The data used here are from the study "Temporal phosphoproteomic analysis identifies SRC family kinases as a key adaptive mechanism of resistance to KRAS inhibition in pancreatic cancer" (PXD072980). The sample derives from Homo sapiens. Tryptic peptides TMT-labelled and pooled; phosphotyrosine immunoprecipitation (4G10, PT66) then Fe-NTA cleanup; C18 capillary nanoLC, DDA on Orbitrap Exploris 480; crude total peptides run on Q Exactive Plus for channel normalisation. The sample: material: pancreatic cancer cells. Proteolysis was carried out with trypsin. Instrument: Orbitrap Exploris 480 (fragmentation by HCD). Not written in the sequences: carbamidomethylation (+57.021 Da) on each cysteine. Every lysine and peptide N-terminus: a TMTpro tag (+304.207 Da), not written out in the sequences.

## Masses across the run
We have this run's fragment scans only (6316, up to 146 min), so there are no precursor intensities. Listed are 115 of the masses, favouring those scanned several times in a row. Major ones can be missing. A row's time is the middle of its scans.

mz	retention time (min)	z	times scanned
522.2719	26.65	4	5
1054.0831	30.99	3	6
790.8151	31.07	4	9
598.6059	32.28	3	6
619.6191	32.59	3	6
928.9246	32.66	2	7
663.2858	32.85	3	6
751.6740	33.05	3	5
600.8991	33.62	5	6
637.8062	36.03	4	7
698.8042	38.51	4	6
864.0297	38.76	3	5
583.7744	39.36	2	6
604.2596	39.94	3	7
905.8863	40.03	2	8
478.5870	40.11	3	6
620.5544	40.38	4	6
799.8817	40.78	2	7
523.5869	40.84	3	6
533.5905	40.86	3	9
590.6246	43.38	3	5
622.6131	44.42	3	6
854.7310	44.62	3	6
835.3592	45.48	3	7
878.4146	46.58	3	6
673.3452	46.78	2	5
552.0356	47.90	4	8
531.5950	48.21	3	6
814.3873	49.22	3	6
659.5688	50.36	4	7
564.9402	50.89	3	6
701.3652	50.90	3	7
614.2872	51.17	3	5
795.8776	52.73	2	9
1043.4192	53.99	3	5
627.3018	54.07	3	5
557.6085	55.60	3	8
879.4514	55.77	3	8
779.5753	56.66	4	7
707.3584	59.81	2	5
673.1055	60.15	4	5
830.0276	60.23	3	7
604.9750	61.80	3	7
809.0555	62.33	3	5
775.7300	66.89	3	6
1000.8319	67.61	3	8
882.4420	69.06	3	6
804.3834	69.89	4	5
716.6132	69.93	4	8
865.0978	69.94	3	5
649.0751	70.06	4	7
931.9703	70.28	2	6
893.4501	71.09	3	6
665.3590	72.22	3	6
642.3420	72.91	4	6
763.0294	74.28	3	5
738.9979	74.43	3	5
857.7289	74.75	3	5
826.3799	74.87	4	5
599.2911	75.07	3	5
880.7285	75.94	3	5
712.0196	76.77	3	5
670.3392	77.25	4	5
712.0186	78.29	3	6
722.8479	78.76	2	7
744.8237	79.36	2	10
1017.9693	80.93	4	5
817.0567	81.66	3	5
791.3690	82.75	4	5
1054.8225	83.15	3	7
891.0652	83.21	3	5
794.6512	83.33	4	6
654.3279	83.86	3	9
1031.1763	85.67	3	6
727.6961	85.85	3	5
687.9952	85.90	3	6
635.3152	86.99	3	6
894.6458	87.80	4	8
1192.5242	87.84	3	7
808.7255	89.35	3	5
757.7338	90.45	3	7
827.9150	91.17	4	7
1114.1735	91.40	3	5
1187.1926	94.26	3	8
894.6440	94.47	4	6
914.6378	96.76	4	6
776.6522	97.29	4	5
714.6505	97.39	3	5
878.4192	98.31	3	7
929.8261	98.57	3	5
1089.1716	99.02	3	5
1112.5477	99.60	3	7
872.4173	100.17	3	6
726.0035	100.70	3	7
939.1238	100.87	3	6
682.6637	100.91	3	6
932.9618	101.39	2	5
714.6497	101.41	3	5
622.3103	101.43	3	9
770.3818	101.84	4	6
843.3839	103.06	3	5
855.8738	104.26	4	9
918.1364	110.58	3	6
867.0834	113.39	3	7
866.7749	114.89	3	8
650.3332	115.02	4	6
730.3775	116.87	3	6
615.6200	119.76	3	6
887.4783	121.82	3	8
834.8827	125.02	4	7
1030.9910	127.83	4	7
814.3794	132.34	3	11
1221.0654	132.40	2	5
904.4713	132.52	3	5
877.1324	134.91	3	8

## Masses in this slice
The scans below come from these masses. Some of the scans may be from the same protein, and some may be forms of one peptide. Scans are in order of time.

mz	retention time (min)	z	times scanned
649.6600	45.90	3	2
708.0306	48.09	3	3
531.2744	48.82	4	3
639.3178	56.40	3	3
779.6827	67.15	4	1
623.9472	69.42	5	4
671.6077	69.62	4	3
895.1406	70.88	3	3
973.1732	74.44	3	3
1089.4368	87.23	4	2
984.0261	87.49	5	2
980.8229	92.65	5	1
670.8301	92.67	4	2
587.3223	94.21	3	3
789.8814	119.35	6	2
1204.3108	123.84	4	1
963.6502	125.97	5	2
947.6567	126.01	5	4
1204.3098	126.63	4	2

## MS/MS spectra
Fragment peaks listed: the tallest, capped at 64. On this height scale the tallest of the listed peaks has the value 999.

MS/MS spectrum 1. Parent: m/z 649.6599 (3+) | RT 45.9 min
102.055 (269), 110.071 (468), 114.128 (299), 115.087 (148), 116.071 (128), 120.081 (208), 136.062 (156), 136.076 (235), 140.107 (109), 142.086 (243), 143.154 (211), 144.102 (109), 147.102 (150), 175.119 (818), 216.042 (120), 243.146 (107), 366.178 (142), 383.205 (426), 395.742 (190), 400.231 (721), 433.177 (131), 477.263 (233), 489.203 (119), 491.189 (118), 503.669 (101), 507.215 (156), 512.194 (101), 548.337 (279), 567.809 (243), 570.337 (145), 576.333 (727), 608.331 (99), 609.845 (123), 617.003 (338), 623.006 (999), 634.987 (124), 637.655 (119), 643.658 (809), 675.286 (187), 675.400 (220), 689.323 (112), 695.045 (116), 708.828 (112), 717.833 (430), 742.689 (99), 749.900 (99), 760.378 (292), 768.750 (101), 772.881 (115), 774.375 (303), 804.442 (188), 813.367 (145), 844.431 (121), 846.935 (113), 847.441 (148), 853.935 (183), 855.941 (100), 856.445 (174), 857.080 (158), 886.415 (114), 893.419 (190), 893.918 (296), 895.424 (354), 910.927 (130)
Sequence: LTRDETNY[Phospho]GIPQR
Assignment confidence: almost certain
Other possibilities: none
Annotated peaks:
175.12,y1
400.23,y3
570.34,y5
813.37,y6
395.74,b4²⁺
567.81,b7²⁺
689.32,b8²⁺
717.83,b9²⁺
774.38,b10²⁺
383.21,y3-NH3
708.83,b9-H2O²⁺
617.00,parent-H3PO4³⁺
643.66,parent-H2O³⁺
102.06,imm E
136.08,imm Y
216.04,imm Y(ph)

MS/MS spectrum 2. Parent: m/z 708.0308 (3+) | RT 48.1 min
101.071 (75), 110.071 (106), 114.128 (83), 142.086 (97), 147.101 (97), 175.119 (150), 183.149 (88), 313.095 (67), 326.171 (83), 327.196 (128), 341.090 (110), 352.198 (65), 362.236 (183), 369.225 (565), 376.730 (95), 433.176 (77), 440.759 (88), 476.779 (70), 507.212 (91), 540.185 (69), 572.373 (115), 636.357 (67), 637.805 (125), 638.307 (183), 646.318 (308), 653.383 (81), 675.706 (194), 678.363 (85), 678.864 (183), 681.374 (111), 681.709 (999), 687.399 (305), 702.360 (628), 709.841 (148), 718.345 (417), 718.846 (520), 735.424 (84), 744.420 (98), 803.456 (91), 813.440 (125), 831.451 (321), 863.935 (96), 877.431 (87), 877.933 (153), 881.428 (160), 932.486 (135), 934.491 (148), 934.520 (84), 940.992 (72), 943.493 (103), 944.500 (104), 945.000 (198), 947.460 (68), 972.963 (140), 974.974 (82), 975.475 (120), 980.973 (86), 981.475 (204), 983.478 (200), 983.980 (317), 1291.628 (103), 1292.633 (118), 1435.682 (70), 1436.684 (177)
Sequence: GPLDGSPY[Phospho]AQVQRPPR
Assignment confidence: almost certain
Other possibilities: none
Annotated peaks:
175.12,y1
369.23,y3
653.38,y5
327.20,y5²⁺
376.73,y6²⁺
440.76,y7²⁺
1291.63,y10
646.32,y10²⁺
1435.68,y12
718.35,y12²⁺
362.24,b1
572.37,b3
687.40,b4
744.42,b5
831.45,b6
877.43,b13²⁺
352.20,y3-NH3
636.36,y5-NH3
735.42,y6-NH3
934.52,y8-NH3
637.81,y10-NH3²⁺
813.44,b6-H2O
803.46,a6
702.36,parent-NH3³⁺
313.10,int PY[Phospho]-CO
326.17,int PLD
341.09,int PY[Phospho]
540.19,int PY[Phospho]AQ
101.07,imm Q
638.31,y10-NH3²⁺+i
718.85,y12²⁺+i
877.93,b13²⁺+i
1292.63,y10+i

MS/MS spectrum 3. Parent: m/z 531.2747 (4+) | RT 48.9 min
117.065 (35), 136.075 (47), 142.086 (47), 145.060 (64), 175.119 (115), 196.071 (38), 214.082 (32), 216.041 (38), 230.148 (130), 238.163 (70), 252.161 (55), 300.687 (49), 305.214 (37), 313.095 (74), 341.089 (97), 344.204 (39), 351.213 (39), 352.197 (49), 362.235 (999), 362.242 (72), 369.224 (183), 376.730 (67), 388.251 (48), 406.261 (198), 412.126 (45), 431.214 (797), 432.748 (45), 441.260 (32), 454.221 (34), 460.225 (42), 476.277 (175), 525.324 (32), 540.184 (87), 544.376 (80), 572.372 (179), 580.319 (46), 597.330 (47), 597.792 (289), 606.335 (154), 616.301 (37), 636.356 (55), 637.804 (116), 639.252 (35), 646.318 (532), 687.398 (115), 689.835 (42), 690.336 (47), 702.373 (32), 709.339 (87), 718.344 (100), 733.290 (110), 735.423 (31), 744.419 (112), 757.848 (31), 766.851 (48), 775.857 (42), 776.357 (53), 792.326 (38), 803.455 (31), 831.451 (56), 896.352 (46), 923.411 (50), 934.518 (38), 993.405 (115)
The same neutral mass as scan 2, in a different charge state. Recurring here: that scan's b4, b5, b6, y1, y3, y6²⁺, y10²⁺ and y12²⁺.
Sequence: GPLDGSPY[Phospho]AQVQRPPR
Assignment confidence: almost certain
Other possibilities: none
Annotated peaks:
175.12,y1
369.22,y3
525.32,y4
376.73,y6²⁺
476.28,y8²⁺
597.79,y9²⁺
646.32,y10²⁺
431.21,y10³⁺
689.84,y11²⁺
460.23,y11³⁺
718.34,y12²⁺
775.86,y13²⁺
362.24,b1
572.37,b3
687.40,b4
744.42,b5
831.45,b6
351.21,y3-H2O
352.20,y3-NH3
636.36,y5-NH3
735.42,y6-NH3
934.52,y8-NH3
637.80,y10-NH3²⁺
709.34,y12-H2O²⁺
766.85,y13-H2O²⁺
544.38,a3
803.46,a6
117.07,int GS-CO
145.06,int GS
313.10,int PY[Phospho]-CO
341.09,int PY[Phospho]
412.13,int PY[Phospho]A
540.18,int PY[Phospho]AQ
639.25,int PY[Phospho]AQV
136.08,imm Y
216.04,imm Y(ph)
305.21,intact tag
690.34,y11²⁺+i
776.36,y13²⁺+i

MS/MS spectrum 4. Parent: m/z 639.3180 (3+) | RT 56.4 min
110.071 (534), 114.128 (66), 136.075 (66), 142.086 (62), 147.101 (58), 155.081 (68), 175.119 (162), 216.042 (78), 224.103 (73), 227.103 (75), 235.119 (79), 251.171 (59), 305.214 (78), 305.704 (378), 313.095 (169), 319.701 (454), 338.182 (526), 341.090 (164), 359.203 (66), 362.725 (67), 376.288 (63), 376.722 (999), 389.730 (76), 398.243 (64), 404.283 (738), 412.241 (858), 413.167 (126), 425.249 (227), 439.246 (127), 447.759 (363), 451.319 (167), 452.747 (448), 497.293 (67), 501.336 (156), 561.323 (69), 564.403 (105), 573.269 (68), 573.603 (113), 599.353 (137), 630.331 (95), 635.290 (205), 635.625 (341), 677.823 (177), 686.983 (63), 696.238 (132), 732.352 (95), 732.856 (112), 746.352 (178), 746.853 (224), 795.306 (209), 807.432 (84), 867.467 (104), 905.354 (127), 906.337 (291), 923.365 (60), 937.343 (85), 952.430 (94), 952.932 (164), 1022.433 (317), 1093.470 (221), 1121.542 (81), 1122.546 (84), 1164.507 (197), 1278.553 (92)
Sequence: VPHNAAVQVY[Phospho]DYR
Assignment confidence: almost certain
Other possibilities: none
Annotated peaks:
175.12,y1
338.18,y2
696.24,y4
795.31,y5
923.37,y6
1022.43,y7
1093.47,y8
1164.51,y9
1278.55,y10
404.28,b1
501.34,b2
319.70,b3²⁺
376.72,b4²⁺
412.24,b5²⁺
447.76,b6²⁺
497.29,b7²⁺
561.32,b8²⁺
905.35,y6-H2O
906.34,y6-NH3
439.25,b6-NH3²⁺
376.29,a1
235.12,int PH
398.24,int AVQV
110.07,imm H
136.08,imm Y
216.04,imm Y(ph)
305.21,intact tag

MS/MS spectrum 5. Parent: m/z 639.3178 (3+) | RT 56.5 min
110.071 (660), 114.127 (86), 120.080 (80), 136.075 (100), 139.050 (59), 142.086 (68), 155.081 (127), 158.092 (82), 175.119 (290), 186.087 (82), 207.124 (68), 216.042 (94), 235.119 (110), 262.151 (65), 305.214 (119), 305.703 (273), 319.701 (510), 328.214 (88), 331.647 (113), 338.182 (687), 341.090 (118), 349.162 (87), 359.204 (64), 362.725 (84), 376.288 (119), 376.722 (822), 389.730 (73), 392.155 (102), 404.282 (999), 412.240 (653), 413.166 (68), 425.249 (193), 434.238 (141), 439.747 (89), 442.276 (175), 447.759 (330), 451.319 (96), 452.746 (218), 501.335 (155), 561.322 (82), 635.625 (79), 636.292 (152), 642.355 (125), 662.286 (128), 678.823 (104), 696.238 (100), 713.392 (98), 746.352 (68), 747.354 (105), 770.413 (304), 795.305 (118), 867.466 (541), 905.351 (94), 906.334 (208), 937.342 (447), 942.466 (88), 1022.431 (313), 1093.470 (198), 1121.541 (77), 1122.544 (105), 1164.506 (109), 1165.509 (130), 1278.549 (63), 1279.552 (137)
Same precursor as scan 4 and at about the same time. Shared peaks include that scan's y1, y2, y4, y5, y7, y8, y9 and y10.
Sequence: VPHNAAVQVY[Phospho]DYR
Assignment confidence: almost certain
Other possibilities: none
Annotated peaks:
175.12,y1
338.18,y2
696.24,y4
795.31,y5
1022.43,y7
1093.47,y8
1164.51,y9
1278.55,y10
404.28,b1
501.34,b2
319.70,b3²⁺
376.72,b4²⁺
412.24,b5²⁺
447.76,b6²⁺
561.32,b8²⁺
158.09,y1-NH3
905.35,y6-H2O
906.33,y6-NH3
376.29,a1
186.09,int NA
207.12,int PH-CO
235.12,int PH
349.16,int PHN
110.07,imm H
136.08,imm Y
216.04,imm Y(ph)
305.21,intact tag
1165.51,y9+i

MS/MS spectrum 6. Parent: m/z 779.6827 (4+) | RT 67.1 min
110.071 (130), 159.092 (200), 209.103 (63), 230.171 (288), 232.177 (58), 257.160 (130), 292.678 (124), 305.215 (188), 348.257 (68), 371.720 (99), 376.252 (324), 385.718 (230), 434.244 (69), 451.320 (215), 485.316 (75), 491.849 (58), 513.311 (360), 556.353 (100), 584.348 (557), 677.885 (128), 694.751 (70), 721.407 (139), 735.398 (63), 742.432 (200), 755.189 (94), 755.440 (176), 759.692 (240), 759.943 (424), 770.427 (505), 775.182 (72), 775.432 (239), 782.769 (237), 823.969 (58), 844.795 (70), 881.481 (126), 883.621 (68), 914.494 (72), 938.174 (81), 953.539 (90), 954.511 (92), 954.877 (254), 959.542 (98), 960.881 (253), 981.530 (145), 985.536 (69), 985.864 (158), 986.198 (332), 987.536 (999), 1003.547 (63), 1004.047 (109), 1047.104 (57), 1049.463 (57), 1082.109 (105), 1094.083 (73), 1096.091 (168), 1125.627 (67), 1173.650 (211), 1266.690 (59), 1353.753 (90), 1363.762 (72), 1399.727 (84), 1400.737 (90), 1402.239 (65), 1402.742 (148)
Sequence: AHAWPSPYKDY[Phospho]EVKK
Assignment confidence: almost certain
Other possibilities: none
Annotated peaks:
451.32,y1
883.62,y2
491.85,y3²⁺
677.89,y5²⁺
735.40,y6²⁺
721.41,y9³⁺
1173.65,y11²⁺
782.77,y11³⁺
1266.69,y12²⁺
844.80,y12³⁺
376.25,b1
513.31,b2
257.16,b2²⁺
584.35,b3
292.68,b3²⁺
770.43,b4
385.72,b4²⁺
434.24,b5²⁺
954.51,b6
823.97,b9²⁺
881.48,b10²⁺
348.26,a1
485.32,a2
556.35,a3
742.43,a4
755.19,parent-H3PO4⁴⁺
775.18,parent-H2O⁴⁺
775.43,parent-NH3⁴⁺
209.10,int HA
110.07,imm H
159.09,imm W
305.22,intact tag
755.44,parent-H3PO4⁴⁺+i

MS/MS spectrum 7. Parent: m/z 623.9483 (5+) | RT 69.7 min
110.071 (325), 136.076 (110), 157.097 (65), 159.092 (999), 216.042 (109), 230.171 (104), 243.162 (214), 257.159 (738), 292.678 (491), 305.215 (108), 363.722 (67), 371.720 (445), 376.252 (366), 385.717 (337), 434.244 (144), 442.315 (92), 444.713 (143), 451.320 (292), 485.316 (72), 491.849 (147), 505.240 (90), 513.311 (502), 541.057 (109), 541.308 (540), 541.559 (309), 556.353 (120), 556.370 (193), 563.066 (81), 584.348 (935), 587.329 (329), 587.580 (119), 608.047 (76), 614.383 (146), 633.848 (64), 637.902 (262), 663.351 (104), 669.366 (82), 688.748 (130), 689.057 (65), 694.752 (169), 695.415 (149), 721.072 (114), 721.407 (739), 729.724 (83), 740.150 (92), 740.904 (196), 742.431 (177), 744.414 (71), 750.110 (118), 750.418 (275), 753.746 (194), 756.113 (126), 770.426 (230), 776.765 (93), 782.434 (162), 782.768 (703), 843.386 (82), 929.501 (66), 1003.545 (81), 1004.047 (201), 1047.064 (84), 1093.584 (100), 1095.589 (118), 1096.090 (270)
The same neutral mass as scan 6, in a different charge state, but 3 min later. A modification may sit on another residue here, which would move the fragments between the two sites. The peaks in common include scan 6's b3²⁺, b4, b4²⁺, b5²⁺, y1, y3²⁺, y9³⁺ and y11³⁺.
Sequence: AHAWPSPY[Phospho]KDYEVKK
Assignment confidence: more likely than not
Other possibilities: AHAWPS[Phospho]PYKDYEVKK [less likely]
Annotated peaks for the leading candidate:
451.32,y1
442.32,y2²⁺
491.85,y3²⁺
556.37,y4²⁺
637.90,y5²⁺
695.42,y6²⁺
608.05,y7³⁺
689.06,y8³⁺
721.41,y9³⁺
750.42,y10³⁺
782.77,y11³⁺
376.25,b1
513.31,b2
257.16,b2²⁺
584.35,b3
292.68,b3²⁺
770.43,b4
385.72,b4²⁺
434.24,b5²⁺
485.32,a2
556.35,a3
742.43,a4
110.07,imm H
136.08,imm Y
159.09,imm W
216.04,imm Y(ph)
305.22,intact tag

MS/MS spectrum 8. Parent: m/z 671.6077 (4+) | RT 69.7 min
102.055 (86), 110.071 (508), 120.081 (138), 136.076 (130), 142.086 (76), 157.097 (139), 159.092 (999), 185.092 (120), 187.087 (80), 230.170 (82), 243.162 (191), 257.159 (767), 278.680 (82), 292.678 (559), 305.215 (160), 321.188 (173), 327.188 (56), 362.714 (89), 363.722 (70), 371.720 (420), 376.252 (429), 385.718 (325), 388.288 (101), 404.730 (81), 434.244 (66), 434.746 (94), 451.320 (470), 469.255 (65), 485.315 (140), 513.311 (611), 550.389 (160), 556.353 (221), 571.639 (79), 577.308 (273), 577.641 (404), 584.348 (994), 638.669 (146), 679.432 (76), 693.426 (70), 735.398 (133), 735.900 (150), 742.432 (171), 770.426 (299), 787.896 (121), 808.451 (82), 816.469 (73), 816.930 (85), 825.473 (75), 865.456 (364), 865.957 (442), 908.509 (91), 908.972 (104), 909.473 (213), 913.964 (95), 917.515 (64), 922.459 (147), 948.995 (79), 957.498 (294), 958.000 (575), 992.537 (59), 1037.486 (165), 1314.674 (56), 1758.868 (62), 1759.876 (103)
Against scan 6, the neutral mass is about 432.30 Da lighter. The peaks in common include scan 6's b2, b2²⁺, b3, b3²⁺, b4, b4²⁺, b5²⁺ and y1. Shifted by that mass, divided by the ion's charge: that scan's y9³⁺ to 577.31 (y8³⁺ here), y11²⁺ to 957.50 (y10²⁺ here), y11³⁺ to 638.67 (y10³⁺ here).
Sequence: AHAWPSPYKDY[Phospho]EVK
Assignment confidence: almost certain
Other possibilities: none
Annotated peaks:
451.32,y1
550.39,y2
679.43,y3
922.46,y4
1037.49,y5
735.40,y6²⁺
816.93,y7²⁺
865.46,y8²⁺
577.31,y8³⁺
908.97,y9²⁺
957.50,y10²⁺
638.67,y10³⁺
376.25,b1
513.31,b2
257.16,b2²⁺
584.35,b3
292.68,b3²⁺
770.43,b4
385.72,b4²⁺
434.24,b5²⁺
949.00,y10-NH3²⁺
485.32,a2
556.35,a3
742.43,a4
157.10,int PS-CO
185.09,int PS
693.43,int PYK
808.45,int PYKD
992.54,int PSPYKD
102.06,imm E
110.07,imm H
136.08,imm Y
159.09,imm W
305.22,intact tag
577.64,y8³⁺+i
735.90,y6²⁺+i
865.96,y8²⁺+i
909.47,y9²⁺+i
958.00,y10²⁺+i

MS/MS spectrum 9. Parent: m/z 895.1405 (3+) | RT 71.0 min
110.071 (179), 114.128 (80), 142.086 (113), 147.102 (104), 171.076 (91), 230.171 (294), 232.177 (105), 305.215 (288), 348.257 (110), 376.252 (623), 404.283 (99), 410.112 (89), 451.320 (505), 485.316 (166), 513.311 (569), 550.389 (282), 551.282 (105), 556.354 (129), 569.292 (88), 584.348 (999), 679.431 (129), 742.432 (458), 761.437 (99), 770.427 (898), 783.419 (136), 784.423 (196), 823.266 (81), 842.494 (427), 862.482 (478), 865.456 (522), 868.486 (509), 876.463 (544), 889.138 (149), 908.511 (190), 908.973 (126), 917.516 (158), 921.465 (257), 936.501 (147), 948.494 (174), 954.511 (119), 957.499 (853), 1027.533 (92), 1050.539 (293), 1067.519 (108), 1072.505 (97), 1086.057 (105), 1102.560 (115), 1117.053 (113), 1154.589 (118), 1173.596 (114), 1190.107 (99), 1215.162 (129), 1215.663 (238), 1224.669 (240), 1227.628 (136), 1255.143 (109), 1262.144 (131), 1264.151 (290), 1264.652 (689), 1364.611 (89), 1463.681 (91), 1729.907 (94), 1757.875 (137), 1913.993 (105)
The same neutral mass as scan 8, in a different charge state. A modification may sit on another residue here, which would move the fragments between the two sites. Shared peaks include scan 8's b3, b4, y1, y2, y3, y8²⁺, y9²⁺ and y10²⁺.
Sequence: AHAWPSPY[Phospho]KDYEVK
Assignment confidence: almost certain
Other possibilities: none
Annotated peaks:
451.32,y1
550.39,y2
679.43,y3
842.49,y4
1729.91,y8
865.46,y8²⁺
908.97,y9²⁺
1913.99,y10
957.50,y10²⁺
1050.54,y11²⁺
1086.06,y12²⁺
1154.59,y13²⁺
376.25,b1
513.31,b2
584.35,b3
770.43,b4
954.51,b6
921.47,b10²⁺
1067.52,b12²⁺
1117.05,b13²⁺
948.49,y10-H2O²⁺
936.50,b6-H2O
348.26,a1
485.32,a2
556.35,a3
742.43,a4
862.48,parent-H3PO4³⁺
889.14,parent-H2O³⁺
1072.51,int PSPY[Phospho]KD
110.07,imm H
305.22,intact tag

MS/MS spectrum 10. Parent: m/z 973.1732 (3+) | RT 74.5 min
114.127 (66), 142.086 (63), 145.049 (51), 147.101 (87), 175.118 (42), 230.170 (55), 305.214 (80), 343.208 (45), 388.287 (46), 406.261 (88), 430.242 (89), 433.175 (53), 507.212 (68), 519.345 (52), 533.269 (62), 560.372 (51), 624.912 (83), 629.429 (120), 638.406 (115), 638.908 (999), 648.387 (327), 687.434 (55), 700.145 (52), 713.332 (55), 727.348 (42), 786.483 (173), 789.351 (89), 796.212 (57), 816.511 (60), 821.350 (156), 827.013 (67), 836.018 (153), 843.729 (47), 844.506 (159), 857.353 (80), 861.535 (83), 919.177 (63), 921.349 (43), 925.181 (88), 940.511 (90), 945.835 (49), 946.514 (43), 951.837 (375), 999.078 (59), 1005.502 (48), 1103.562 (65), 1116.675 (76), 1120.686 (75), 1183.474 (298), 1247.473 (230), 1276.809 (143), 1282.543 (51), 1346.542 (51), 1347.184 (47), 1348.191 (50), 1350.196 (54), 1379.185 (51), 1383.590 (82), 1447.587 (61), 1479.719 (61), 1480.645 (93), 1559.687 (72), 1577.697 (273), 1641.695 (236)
Sequence: TLEPVKPPTVPNDY[Phospho]M[Oxidation]TSPAR
Assignment confidence: almost certain
Other possibilities: none
Annotated peaks:
175.12,y1
343.21,y3
430.24,y4
921.35,y7
1247.47,y10
1346.54,y11
1447.59,y12
1641.70,y14
821.35,y14²⁺
406.26,b1
519.35,b2
648.39,b3
844.51,b5
1276.81,b6
638.91,b6²⁺
687.43,b7²⁺
786.48,b9²⁺
836.02,b10²⁺
999.08,b13²⁺
857.35,y7-CH4SO
1183.47,y10-CH4SO
1282.54,y11-CH4SO
1383.59,y12-CH4SO
1480.65,y13-CH4SO
1577.70,y14-CH4SO
789.35,y14-CH4SO²⁺
827.01,b10-H2O²⁺
816.51,a5
940.51,parent-H3PO4³⁺
951.84,parent-CH4SO³⁺
433.18,int M[Oxidation]TSP
629.43,int PVK
305.21,intact tag

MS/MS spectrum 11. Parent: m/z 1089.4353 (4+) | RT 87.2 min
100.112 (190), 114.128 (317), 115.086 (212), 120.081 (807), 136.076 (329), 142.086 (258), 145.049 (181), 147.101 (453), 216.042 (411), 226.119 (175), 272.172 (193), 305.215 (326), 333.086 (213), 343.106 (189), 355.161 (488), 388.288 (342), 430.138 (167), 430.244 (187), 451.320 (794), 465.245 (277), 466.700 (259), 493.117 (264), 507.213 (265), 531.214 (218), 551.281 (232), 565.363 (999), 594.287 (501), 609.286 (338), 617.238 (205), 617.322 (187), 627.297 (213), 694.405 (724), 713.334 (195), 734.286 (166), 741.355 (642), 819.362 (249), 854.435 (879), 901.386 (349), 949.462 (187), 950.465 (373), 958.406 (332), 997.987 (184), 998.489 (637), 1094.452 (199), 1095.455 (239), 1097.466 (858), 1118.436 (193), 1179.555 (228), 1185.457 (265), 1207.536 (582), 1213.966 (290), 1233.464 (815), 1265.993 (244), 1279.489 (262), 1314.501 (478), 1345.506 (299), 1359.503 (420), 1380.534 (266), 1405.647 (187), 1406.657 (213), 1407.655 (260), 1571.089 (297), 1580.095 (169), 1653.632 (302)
Sequence: CEFCGCDFSGEAYESHEGMCPQESVY[Phospho]CENK
Assignment confidence: almost certain
Other possibilities: none
Annotated peaks:
451.32,y1
565.36,y2
694.41,y3
854.44,y4
1097.47,y5
819.36,y10²⁺
465.25,b1
594.29,b2
741.36,b3
901.39,b4
958.41,b5
1118.44,b6
1233.46,b7
1380.53,b8
1653.63,b11
1185.46,b17²⁺
1213.97,b18²⁺
1279.49,b19²⁺
1359.50,b20²⁺
1580.10,b24²⁺
1571.09,b24-H2O²⁺
226.12,int PQ
333.09,int GCD
343.11,int VY[Phospho]
355.16,int PQE
430.14,int SVY[Phospho]
493.12,int CGCD
120.08,imm F
136.08,imm Y
216.04,imm Y(ph)
305.22,intact tag

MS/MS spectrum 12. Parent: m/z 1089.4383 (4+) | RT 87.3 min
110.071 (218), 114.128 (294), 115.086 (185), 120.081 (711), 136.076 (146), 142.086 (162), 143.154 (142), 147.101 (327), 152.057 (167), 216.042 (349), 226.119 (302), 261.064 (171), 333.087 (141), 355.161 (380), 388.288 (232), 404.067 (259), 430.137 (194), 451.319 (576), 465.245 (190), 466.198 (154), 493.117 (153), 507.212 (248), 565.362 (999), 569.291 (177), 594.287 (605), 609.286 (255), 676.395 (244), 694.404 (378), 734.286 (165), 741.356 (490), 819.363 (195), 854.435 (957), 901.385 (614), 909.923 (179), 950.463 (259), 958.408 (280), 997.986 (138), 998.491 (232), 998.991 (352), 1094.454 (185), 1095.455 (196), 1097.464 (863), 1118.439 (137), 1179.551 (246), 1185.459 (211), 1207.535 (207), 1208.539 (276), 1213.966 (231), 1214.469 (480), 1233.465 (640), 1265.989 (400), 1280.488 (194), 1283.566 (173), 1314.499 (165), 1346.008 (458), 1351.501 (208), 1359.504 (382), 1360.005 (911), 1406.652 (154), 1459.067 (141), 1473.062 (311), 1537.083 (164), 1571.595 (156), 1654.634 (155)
Same precursor as scan 11 and at about the same time. The peaks in common include that scan's b18²⁺, b20²⁺, y1, y2, y3, y4, y5 and y10²⁺.
Sequence: CEFCGCDFSGEAYESHEGMCPQESVY[Phospho]CENK
Assignment confidence: almost certain
Other possibilities: none
Annotated peaks:
451.32,y1
565.36,y2
694.40,y3
854.44,y4
1097.46,y5
1283.57,y7
819.36,y10²⁺
465.25,b1
594.29,b2
741.36,b3
901.39,b4
958.41,b5
1118.44,b6
1233.47,b7
1185.46,b17²⁺
1213.97,b18²⁺
1359.50,b20²⁺
676.40,y3-H2O
1571.60,b24-NH3²⁺
226.12,int PQ
333.09,int GCD
355.16,int PQE
404.07,int Y[Phospho]C
430.14,int SVY[Phospho]
493.12,int CGCD
110.07,imm H
120.08,imm F
136.08,imm Y
216.04,imm Y(ph)
1214.47,b18²⁺+i
1360.01,b20²⁺+i

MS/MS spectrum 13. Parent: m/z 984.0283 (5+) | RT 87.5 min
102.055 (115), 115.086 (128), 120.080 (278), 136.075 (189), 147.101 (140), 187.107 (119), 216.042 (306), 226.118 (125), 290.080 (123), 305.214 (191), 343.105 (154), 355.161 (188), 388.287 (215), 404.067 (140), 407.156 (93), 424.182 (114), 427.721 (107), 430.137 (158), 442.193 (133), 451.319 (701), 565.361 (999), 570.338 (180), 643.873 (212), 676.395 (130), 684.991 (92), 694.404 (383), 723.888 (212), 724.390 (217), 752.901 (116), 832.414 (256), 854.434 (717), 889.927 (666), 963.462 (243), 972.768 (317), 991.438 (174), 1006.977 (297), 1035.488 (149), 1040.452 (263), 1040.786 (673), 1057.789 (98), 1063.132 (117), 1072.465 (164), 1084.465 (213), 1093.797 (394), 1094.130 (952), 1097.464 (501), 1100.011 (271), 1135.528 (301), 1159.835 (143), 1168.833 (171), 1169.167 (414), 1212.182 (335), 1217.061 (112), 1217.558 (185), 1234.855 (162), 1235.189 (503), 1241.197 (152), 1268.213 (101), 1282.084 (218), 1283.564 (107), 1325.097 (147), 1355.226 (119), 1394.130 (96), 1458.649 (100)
Against scan 12, this peptide measures about 561.38 Da heavier. Recurring here: that scan's y1, y2, y3, y4, y5 and y7.
Sequence: LKCEFCGCDFSGEAYESHEGM[Oxidation]CPQESVY[Phospho]CENK
Assignment confidence: almost certain
Other possibilities: none
Annotated peaks:
451.32,y1
565.36,y2
694.40,y3
854.43,y4
427.72,y4²⁺
1097.46,y5
1283.56,y7
570.34,b4²⁺
643.87,b5²⁺
723.89,b6²⁺
832.41,b8²⁺
889.93,b9²⁺
963.46,b10²⁺
1006.98,b11²⁺
1035.49,b12²⁺
1100.01,b13²⁺
1135.53,b14²⁺
1217.06,b15²⁺
1325.10,b17²⁺
991.44,b20³⁺
1040.45,b21³⁺
1093.80,b22³⁺
1168.83,b24³⁺
676.40,y3-H2O
187.11,int SV
226.12,int PQ
290.08,int CE
343.11,int VY[Phospho]
355.16,int PQE
404.07,int Y[Phospho]C
407.16,int DFSG
430.14,int SVY[Phospho]
442.19,int PQES
102.06,imm E
120.08,imm F
136.08,imm Y
216.04,imm Y(ph)
305.21,intact tag
724.39,b6²⁺+i
1040.79,b21³⁺+i
1094.13,b22³⁺+i
1169.17,b24³⁺+i
1217.56,b15²⁺+i

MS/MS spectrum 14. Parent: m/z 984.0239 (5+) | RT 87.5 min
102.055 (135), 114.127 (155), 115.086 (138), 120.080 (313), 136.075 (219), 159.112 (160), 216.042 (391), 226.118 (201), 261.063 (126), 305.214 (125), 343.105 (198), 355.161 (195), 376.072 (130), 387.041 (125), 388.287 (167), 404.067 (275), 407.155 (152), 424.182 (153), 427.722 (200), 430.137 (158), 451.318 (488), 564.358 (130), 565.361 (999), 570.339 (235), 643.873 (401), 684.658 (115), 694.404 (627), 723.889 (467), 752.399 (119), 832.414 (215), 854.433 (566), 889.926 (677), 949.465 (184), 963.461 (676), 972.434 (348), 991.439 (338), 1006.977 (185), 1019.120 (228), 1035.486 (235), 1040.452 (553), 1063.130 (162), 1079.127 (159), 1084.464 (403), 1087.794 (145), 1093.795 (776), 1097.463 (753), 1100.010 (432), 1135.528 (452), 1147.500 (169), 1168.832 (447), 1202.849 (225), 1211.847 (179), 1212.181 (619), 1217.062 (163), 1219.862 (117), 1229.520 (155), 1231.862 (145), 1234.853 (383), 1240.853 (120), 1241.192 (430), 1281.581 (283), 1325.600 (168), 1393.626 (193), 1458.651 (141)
Same precursor as scan 13 and at about the same time. The peaks in common include scan 13's b22³⁺, b24³⁺, y1, y2, y3, y4, y4²⁺ and y5.
Sequence: LKCEFCGCDFSGEAYESHEGM[Oxidation]CPQESVY[Phospho]CENK
Assignment confidence: almost certain
Other possibilities: none
Annotated peaks:
451.32,y1
565.36,y2
694.40,y3
854.43,y4
427.72,y4²⁺
1097.46,y5
570.34,b4²⁺
643.87,b5²⁺
723.89,b6²⁺
752.40,b7²⁺
832.41,b8²⁺
889.93,b9²⁺
963.46,b10²⁺
1006.98,b11²⁺
1035.49,b12²⁺
1100.01,b13²⁺
1135.53,b14²⁺
1217.06,b15²⁺
1281.58,b16²⁺
1393.63,b18²⁺
972.43,b19³⁺
991.44,b20³⁺
1040.45,b21³⁺
1093.80,b22³⁺
1168.83,b24³⁺
1211.85,b25³⁺
1240.85,b26³⁺
226.12,int PQ
343.11,int VY[Phospho]
355.16,int PQE
376.07,int Y[Phospho]C-CO
404.07,int Y[Phospho]C
407.16,int DFSG
430.14,int SVY[Phospho]
102.06,imm E
120.08,imm F
136.08,imm Y
216.04,imm Y(ph)
305.21,intact tag
1212.18,b25³⁺+i
1241.19,b26³⁺+i

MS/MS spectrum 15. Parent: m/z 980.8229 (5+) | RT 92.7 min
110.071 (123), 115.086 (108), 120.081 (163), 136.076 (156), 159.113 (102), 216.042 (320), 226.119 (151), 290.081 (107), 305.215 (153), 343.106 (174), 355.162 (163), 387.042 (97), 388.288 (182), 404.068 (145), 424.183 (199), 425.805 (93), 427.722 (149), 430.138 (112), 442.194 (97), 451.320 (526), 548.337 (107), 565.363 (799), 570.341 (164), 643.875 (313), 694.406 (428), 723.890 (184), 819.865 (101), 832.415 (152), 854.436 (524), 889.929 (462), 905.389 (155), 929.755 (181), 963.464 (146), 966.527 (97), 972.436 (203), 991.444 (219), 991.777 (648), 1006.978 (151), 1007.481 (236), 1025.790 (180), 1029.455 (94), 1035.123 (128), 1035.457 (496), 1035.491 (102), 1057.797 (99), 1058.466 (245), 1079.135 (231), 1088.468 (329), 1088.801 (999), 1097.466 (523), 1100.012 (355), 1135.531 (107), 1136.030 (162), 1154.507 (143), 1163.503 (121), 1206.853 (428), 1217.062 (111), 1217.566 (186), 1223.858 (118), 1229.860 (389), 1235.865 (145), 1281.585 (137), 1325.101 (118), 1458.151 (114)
Against scan 14, the neutral mass is about 16.01 Da lighter. Shared peaks include scan 14's b19³⁺, b20³⁺, y1, y2, y3, y4, y4²⁺ and y5. Moved by the same mass, divided by the ion's charge: scan 14's b21³⁺ to 1035.12, b22³⁺ to 1088.47, b24³⁺ to 1163.50.
Sequence: LKCEFCGCDFSGEAYESHEGMCPQESVY[Phospho]CENK
Assignment confidence: almost certain
Other possibilities: none
Annotated peaks:
451.32,y1
565.36,y2
694.41,y3
854.44,y4
427.72,y4²⁺
1097.47,y5
425.81,b2²⁺
570.34,b4²⁺
643.88,b5²⁺
723.89,b6²⁺
832.42,b8²⁺
889.93,b9²⁺
963.46,b10²⁺
1006.98,b11²⁺
1035.49,b12²⁺
1100.01,b13²⁺
1135.53,b14²⁺
1217.06,b15²⁺
1281.59,b16²⁺
1325.10,b17²⁺
1458.15,b19²⁺
972.44,b19³⁺
991.44,b20³⁺
1035.12,b21³⁺
1088.47,b22³⁺
1163.50,b24³⁺
548.34,y2-NH3
226.12,int PQ
290.08,int CE
343.11,int VY[Phospho]
355.16,int PQE
404.07,int Y[Phospho]C
430.14,int SVY[Phospho]
442.19,int PQES
110.07,imm H
120.08,imm F
136.08,imm Y
216.04,imm Y(ph)
305.22,intact tag
991.78,b20³⁺+i
1007.48,b11²⁺+i
1088.80,b22³⁺+i
1136.03,b14²⁺+i
1217.57,b15²⁺+i

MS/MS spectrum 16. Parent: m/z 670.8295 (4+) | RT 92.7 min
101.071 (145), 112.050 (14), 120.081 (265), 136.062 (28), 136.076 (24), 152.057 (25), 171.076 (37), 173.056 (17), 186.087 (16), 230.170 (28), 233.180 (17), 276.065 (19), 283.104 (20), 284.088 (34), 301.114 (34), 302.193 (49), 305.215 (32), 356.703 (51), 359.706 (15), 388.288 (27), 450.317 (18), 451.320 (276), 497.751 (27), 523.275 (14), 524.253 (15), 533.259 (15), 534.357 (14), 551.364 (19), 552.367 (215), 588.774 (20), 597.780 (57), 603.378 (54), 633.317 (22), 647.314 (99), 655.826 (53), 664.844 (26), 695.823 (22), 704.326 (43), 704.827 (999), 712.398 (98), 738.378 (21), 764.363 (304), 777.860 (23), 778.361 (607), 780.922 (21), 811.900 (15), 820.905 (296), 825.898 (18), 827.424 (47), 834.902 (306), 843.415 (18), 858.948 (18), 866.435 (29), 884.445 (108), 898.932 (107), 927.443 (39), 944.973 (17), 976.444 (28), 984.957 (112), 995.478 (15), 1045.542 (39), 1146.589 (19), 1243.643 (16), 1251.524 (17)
Sequence: YY[Phospho]RPTEVDFLQGDCTK
Assignment confidence: highly likely
Other possibilities: Y[Phospho]YRPTEVDFLQGDCTK [less likely]
Annotated peaks for the leading candidate:
451.32,y1
552.37,y2
712.40,y3
356.70,y3²⁺
827.42,y4
884.45,y5
533.26,b5²⁺
597.78,b6²⁺
647.31,b7²⁺
704.83,b8²⁺
778.36,b9²⁺
834.90,b10²⁺
898.93,b11²⁺
927.44,b12²⁺
984.96,b13²⁺
534.36,y2-H2O
866.44,y5-H2O
995.48,y6-NH3
497.75,y6-H2O²⁺
524.25,b5-H2O²⁺
588.77,b6-H2O²⁺
695.82,b8-H2O²⁺
825.90,b10-H2O²⁺
976.44,b13-NH3²⁺
173.06,int GD
186.09,int QG
276.07,int DC
301.11,int QGD
101.07,imm Q
120.08,imm F
136.08,imm Y
305.22,intact tag

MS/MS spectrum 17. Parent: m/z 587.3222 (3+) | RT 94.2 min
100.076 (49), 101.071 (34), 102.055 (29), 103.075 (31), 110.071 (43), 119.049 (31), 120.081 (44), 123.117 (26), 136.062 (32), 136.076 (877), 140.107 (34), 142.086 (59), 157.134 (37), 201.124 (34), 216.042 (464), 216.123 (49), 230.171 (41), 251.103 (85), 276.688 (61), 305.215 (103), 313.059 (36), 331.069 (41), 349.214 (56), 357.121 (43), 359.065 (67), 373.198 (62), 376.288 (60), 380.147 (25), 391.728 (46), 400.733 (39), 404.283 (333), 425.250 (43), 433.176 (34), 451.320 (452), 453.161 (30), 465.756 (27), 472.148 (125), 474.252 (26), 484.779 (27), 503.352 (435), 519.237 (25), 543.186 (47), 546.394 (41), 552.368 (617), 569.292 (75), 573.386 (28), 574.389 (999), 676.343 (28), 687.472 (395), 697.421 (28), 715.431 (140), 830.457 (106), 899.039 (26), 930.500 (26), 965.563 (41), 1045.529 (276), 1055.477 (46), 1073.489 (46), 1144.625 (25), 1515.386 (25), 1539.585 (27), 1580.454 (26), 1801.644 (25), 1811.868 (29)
Sequence: VVAIY[Phospho]DYTK
Assignment confidence: almost certain
Other possibilities: none
Annotated peaks:
451.32,y1
552.37,y2
276.69,y2²⁺
715.43,y3
830.46,y4
1073.49,y5
404.28,b1
503.35,b2
574.39,b3
687.47,b4
930.50,b5
1045.53,b6
697.42,y3-H2O
349.21,y3-H2O²⁺
1055.48,y5-H2O
376.29,a1
546.39,a3
331.07,int Y[Phospho]D-CO
357.12,int IY[Phospho]
359.07,int Y[Phospho]D
380.15,int DYT
472.15,int IY[Phospho]D
543.19,int AIY[Phospho]D
136.08,imm Y
216.04,imm Y(ph)
305.22,intact tag

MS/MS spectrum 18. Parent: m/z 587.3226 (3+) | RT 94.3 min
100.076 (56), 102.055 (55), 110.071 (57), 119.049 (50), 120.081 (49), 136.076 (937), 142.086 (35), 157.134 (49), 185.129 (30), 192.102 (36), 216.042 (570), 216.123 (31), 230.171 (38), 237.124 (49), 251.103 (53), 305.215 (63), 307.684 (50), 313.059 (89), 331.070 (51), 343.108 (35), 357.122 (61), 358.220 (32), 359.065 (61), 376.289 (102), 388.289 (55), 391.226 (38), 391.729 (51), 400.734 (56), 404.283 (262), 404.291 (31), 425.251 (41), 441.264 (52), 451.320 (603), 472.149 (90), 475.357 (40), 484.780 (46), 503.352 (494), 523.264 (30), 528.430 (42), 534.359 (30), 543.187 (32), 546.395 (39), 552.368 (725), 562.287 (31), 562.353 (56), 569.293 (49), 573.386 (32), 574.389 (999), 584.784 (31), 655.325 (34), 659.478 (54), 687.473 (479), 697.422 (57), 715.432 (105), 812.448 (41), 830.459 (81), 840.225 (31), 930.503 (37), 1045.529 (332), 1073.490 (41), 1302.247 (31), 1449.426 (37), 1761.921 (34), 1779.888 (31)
The same precursor as scan 17 and at about the same time. Shared peaks include scan 17's b4, b5, b6, y1, y2, y3, y4 and y5.
Sequence: VVAIY[Phospho]DYTK
Assignment confidence: almost certain
Other possibilities: none
Annotated peaks:
451.32,y1
552.37,y2
715.43,y3
358.22,y3²⁺
830.46,y4
1073.49,y5
404.28,b1
503.35,b2
574.39,b3
687.47,b4
930.50,b5
1045.53,b6
534.36,y2-H2O
697.42,y3-H2O
812.45,y4-H2O
584.78,y6-H2O²⁺
376.29,a1
475.36,a2
546.40,a3
659.48,a4
157.13,int AI-CO
185.13,int AI
331.07,int Y[Phospho]D-CO
357.12,int IY[Phospho]
359.07,int Y[Phospho]D
472.15,int IY[Phospho]D
543.19,int AIY[Phospho]D
136.08,imm Y
216.04,imm Y(ph)
305.22,intact tag

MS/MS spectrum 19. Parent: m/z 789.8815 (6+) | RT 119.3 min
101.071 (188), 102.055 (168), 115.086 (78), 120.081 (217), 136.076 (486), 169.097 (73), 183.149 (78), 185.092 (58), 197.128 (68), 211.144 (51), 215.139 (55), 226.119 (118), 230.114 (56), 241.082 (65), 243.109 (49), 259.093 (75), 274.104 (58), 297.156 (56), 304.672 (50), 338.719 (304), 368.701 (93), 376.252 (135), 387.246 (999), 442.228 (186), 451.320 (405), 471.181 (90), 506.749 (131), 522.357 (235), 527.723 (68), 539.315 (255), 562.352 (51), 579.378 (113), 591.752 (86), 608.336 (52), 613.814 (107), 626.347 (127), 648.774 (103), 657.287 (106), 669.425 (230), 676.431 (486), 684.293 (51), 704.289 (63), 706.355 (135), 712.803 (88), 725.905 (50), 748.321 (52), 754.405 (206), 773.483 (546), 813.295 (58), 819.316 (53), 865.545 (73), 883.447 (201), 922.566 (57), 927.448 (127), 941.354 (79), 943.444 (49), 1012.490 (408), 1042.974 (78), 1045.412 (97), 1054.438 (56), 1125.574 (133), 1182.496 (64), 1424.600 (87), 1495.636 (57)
Sequence: AYSQEEITQGFEETGDTLYAPY[Phospho]STHFQLQNQPPQK
Assignment confidence: about even
Other possibilities: AYSQEEITQGFEETGDTLY[Phospho]APYSTHFQLQNQPPQK [less likely]
Annotated peaks for the leading candidate:
451.32,y1
579.38,y2
676.43,y3
338.72,y3²⁺
773.48,y4
387.25,y4²⁺
376.25,b1
539.32,b2
626.35,b3
754.41,b4
883.45,b5
1012.49,b6
1125.57,b7
562.35,y2-NH3
608.34,b3-H2O
169.10,int AP
197.13,int IT-H2O
215.14,int IT
226.12,int QP
230.11,int TQ
241.08,int EE-H2O
243.11,int QN
259.09,int EE
274.10,int TGD
813.30,int PY[Phospho]STHF
101.07,imm Q
102.06,imm E
120.08,imm F
136.08,imm Y

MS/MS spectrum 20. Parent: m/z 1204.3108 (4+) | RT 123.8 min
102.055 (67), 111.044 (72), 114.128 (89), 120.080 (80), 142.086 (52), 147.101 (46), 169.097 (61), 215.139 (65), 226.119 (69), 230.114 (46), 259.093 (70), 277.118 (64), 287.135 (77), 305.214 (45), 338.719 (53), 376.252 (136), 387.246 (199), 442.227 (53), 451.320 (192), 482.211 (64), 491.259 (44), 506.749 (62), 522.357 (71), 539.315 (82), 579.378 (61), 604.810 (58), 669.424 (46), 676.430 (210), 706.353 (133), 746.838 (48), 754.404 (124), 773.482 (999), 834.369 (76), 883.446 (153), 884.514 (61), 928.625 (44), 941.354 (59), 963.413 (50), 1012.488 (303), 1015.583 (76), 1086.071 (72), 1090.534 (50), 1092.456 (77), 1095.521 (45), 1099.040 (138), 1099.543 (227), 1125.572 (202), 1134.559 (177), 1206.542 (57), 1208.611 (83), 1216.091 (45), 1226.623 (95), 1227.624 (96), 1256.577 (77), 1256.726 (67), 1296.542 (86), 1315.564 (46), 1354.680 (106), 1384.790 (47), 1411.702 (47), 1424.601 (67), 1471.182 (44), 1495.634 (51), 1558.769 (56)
Sequence: AYSQEEITQGFEET[Phospho]GDTLYAPY[Phospho]STHFQLQNQPPQK
Assignment confidence: less likely
Other possibilities: AYSQEEITQGFEETGDT[Phospho]LYAPY[Phospho]STHFQLQNQPPQK [less likely]; AYSQEEITQGFEETGDTLY[Phospho]APY[Phospho]STHFQLQNQPPQK [less likely]
Annotated peaks for the leading candidate:
451.32,y1
579.38,y2
676.43,y3
338.72,y3²⁺
773.48,y4
387.25,y4²⁺
1015.58,y6
1256.73,y8
1384.79,y9
1099.04,y15²⁺
1134.56,y16²⁺
1216.09,y17²⁺
376.25,b1
539.32,b2
754.40,b4
883.45,b5
1012.49,b6
1125.57,b7
1226.62,b8
1354.68,b9
1411.70,b10
1558.77,b11
884.51,y5-NH3
1090.53,y15-NH3²⁺
1208.61,b8-H2O
169.10,int AP
215.14,int IT
226.12,int QP
230.11,int TQ
259.09,int EE
277.12,int FE
287.14,int TQG
102.06,imm E
120.08,imm F
305.21,intact tag
1099.54,y15²⁺+i
1227.62,b8+i

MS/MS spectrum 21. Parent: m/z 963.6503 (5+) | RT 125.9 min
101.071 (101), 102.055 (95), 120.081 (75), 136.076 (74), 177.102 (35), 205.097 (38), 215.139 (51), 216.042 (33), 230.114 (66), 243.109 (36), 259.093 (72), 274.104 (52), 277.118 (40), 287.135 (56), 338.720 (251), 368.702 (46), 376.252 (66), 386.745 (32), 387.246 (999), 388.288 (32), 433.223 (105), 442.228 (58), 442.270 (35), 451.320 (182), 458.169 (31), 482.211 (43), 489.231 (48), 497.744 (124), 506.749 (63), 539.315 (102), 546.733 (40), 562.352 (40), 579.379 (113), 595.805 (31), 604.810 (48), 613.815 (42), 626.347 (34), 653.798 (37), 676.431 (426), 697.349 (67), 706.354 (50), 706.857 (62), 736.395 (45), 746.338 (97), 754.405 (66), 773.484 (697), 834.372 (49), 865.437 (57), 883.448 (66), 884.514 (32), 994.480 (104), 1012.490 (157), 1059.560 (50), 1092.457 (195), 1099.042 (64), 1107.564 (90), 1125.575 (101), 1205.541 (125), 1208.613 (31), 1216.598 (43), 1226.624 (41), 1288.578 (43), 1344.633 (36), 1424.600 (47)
Sequence: AYS[Phospho]QEEITQGFEETGDTLYAPY[Phospho]STHFQLQNQPPQK
Assignment confidence: more likely than not
Other possibilities: AYS[Phospho]QEEITQGFEETGDTLY[Phospho]APYSTHFQLQNQPPQK [less likely]
Annotated peaks for the leading candidate:
451.32,y1
579.38,y2
676.43,y3
338.72,y3²⁺
773.48,y4
387.25,y4²⁺
1099.04,y15²⁺
376.25,b1
539.32,b2
834.37,b4
1092.46,b6
1205.54,b7
562.35,y2-NH3
884.51,y5-NH3
736.40,b4-H3PO4
865.44,b5-H3PO4
994.48,b6-H3PO4
1107.56,b7-H3PO4
1208.61,b8-H3PO4
1288.58,b8-H2O
177.10,int GF-CO
205.10,int GF
215.14,int IT
230.11,int TQ
243.11,int QN
259.09,int EE
274.10,int TGD
277.12,int FE
287.14,int TQG
101.07,imm Q
102.06,imm E
120.08,imm F
136.08,imm Y
216.04,imm Y(ph)

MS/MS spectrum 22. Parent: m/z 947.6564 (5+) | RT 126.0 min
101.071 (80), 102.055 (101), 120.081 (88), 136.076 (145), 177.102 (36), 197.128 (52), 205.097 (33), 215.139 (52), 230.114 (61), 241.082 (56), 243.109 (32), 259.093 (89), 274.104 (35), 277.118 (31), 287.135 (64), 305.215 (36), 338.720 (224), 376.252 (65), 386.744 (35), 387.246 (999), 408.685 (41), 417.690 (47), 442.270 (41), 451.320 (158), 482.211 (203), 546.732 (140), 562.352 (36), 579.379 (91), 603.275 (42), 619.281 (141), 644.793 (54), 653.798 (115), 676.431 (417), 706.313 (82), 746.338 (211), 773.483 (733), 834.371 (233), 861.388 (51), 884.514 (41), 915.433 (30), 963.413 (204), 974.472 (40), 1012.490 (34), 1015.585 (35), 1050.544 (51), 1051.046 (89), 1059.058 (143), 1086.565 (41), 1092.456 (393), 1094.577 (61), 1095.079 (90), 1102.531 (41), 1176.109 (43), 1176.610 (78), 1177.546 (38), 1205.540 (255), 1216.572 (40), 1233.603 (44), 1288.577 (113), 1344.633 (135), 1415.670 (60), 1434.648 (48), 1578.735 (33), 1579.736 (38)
Sequence: AY[Phospho]SQEEITQGFEETGDTLYAPYSTHFQLQNQPPQK
Assignment confidence: highly likely
Other possibilities: none
Annotated peaks:
451.32,y1
579.38,y2
676.43,y3
338.72,y3²⁺
773.48,y4
387.25,y4²⁺
1015.59,y6
1059.06,y15²⁺
1094.58,y16²⁺
1176.11,y17²⁺
376.25,b1
619.28,b2
706.31,b3
834.37,b4
963.41,b5
1092.46,b6
1205.54,b7
1434.65,b9
562.35,y2-NH3
884.51,y5-NH3
1050.54,y15-NH3²⁺
1288.58,b8-H2O
1177.55,a7
177.10,int GF-CO
197.13,int IT-H2O
205.10,int GF
215.14,int IT
230.11,int TQ
241.08,int EE-H2O
243.11,int QN
259.09,int EE
274.10,int TGD
277.12,int FE
287.14,int TQG
101.07,imm Q
102.06,imm E
120.08,imm F
136.08,imm Y
305.22,intact tag
1051.05,y15-NH3²⁺+i
1095.08,y16²⁺+i
1176.61,y17²⁺+i

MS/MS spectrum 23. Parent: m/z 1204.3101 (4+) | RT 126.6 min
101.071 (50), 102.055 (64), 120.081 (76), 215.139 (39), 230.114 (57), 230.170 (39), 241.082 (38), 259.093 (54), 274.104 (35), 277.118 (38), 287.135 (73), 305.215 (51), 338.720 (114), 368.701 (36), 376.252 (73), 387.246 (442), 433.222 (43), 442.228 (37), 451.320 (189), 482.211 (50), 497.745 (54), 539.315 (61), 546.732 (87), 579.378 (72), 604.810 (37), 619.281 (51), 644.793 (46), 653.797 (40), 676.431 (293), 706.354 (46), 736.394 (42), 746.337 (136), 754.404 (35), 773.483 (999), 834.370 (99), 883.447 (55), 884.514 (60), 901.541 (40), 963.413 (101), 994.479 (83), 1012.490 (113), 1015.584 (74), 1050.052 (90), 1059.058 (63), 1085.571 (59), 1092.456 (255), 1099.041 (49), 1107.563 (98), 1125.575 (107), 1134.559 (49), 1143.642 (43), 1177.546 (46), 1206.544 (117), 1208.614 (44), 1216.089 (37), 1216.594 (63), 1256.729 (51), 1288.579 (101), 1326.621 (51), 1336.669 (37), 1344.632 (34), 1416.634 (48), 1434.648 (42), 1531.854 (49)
Sequence: AYS[Phospho]QEEITQGFEETGDTLYAPY[Phospho]STHFQLQNQPPQK
Assignment confidence: about even
Other possibilities: AYS[Phospho]QEEITQGFEETGDTLYAPYS[Phospho]THFQLQNQPPQK [less likely]; AYS[Phospho]QEEITQGFEETGDTLYAPYST[Phospho]HFQLQNQPPQK [less likely]; AYS[Phospho]QEEITQGFEETGDTLY[Phospho]APYSTHFQLQNQPPQK [less likely]
Annotated peaks for the leading candidate:
451.32,y1
579.38,y2
676.43,y3
338.72,y3²⁺
773.48,y4
387.25,y4²⁺
901.54,y5
1015.58,y6
1143.64,y7
1256.73,y8
1531.85,y10
1099.04,y15²⁺
1134.56,y16²⁺
1216.09,y17²⁺
376.25,b1
539.32,b2
834.37,b4
963.41,b5
1092.46,b6
1434.65,b9
884.51,y5-NH3
736.39,b4-H3PO4
994.48,b6-H3PO4
1107.56,b7-H3PO4
1208.61,b8-H3PO4
1288.58,b8-H2O
1336.67,b9-H3PO4
1416.63,b9-H2O
215.14,int IT
230.11,int TQ
241.08,int EE-H2O
259.09,int EE
274.10,int TGD
277.12,int FE
287.14,int TQG
101.07,imm Q
102.06,imm E
120.08,imm F
305.22,intact tag
1216.59,y17²⁺+i

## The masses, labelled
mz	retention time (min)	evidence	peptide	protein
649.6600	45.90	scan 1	LTRDETNY[Phospho]GIPQR	RACK1
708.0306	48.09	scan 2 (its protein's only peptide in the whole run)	GPLDGSPY[Phospho]AQVQRPPR	TNS2 (rests on one peptide)
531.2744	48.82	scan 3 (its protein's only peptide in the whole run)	GPLDGSPY[Phospho]AQVQRPPR	TNS2 (rests on one peptide)
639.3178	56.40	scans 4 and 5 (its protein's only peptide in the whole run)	VPHNAAVQVY[Phospho]DYR	MVP (rests on one peptide)
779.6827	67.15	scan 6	AHAWPSPYKDY[Phospho]EVKK	GPRC5A
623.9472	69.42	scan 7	AHAWPSPY[Phospho]KDYEVKK (site uncertain)	GPRC5A
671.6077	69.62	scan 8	AHAWPSPYKDY[Phospho]EVK	GPRC5A
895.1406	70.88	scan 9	AHAWPSPY[Phospho]KDYEVK	GPRC5A
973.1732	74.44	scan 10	TLEPVKPPTVPNDY[Phospho]M[Oxidation]TSPAR	ABI1
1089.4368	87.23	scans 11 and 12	CEFCGCDFSGEAYESHEGMCPQESVY[Phospho]CENK	TRAF4
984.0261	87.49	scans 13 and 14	LKCEFCGCDFSGEAYESHEGM[Oxidation]CPQESVY[Phospho]CENK	TRAF4
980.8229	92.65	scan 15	LKCEFCGCDFSGEAYESHEGMCPQESVY[Phospho]CENK	TRAF4
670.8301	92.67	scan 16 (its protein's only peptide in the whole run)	YY[Phospho]RPTEVDFLQGDCTK (site uncertain)	GMDS (rests on one peptide)
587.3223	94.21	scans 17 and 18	VVAIY[Phospho]DYTK	ABI1 (or a close relative)
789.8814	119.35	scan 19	AYSQEEITQGFEETGDTLYAPY[Phospho]STHFQLQNQPPQK (only a guess)	GPRC5A, if the peptide is right
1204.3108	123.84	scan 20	AYSQEEITQGFEET[Phospho]GDTLYAPY[Phospho]STHFQLQNQPPQK (site uncertain)	GPRC5A
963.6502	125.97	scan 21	AYS[Phospho]QEEITQGFEETGDTLYAPY[Phospho]STHFQLQNQPPQK (uncertain)	GPRC5A, if the peptide is right
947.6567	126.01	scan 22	AY[Phospho]SQEEITQGFEETGDTLYAPYSTHFQLQNQPPQK	GPRC5A
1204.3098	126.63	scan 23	AYS[Phospho]QEEITQGFEETGDTLYAPY[Phospho]STHFQLQNQPPQK (site uncertain)	GPRC5A

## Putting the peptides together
- Scans 6, 7, 8, 9, 20, 22 and 23: 3 peptides of Retinoic acid-induced protein 3 (GPRC5A, Q8NFJ5). These scans cover residues 299-333 and 340-354 of its 357 residues. Scans 19 and 21 may belong here too.
- Scans 10, 17 and 18: 2 peptides of Abl interactor 1 (ABI1, Q8IZP0). These scans cover residues 200-219 and 451-459 of its 508 residues. 1 of the peptides could also come from a close relative.
- Scans 11, 12, 13, 14 and 15: 2 peptides of TNF receptor-associated factor 4 (TRAF4, Q9BUZ4). These scans cover residues 139-170 of its 470 residues.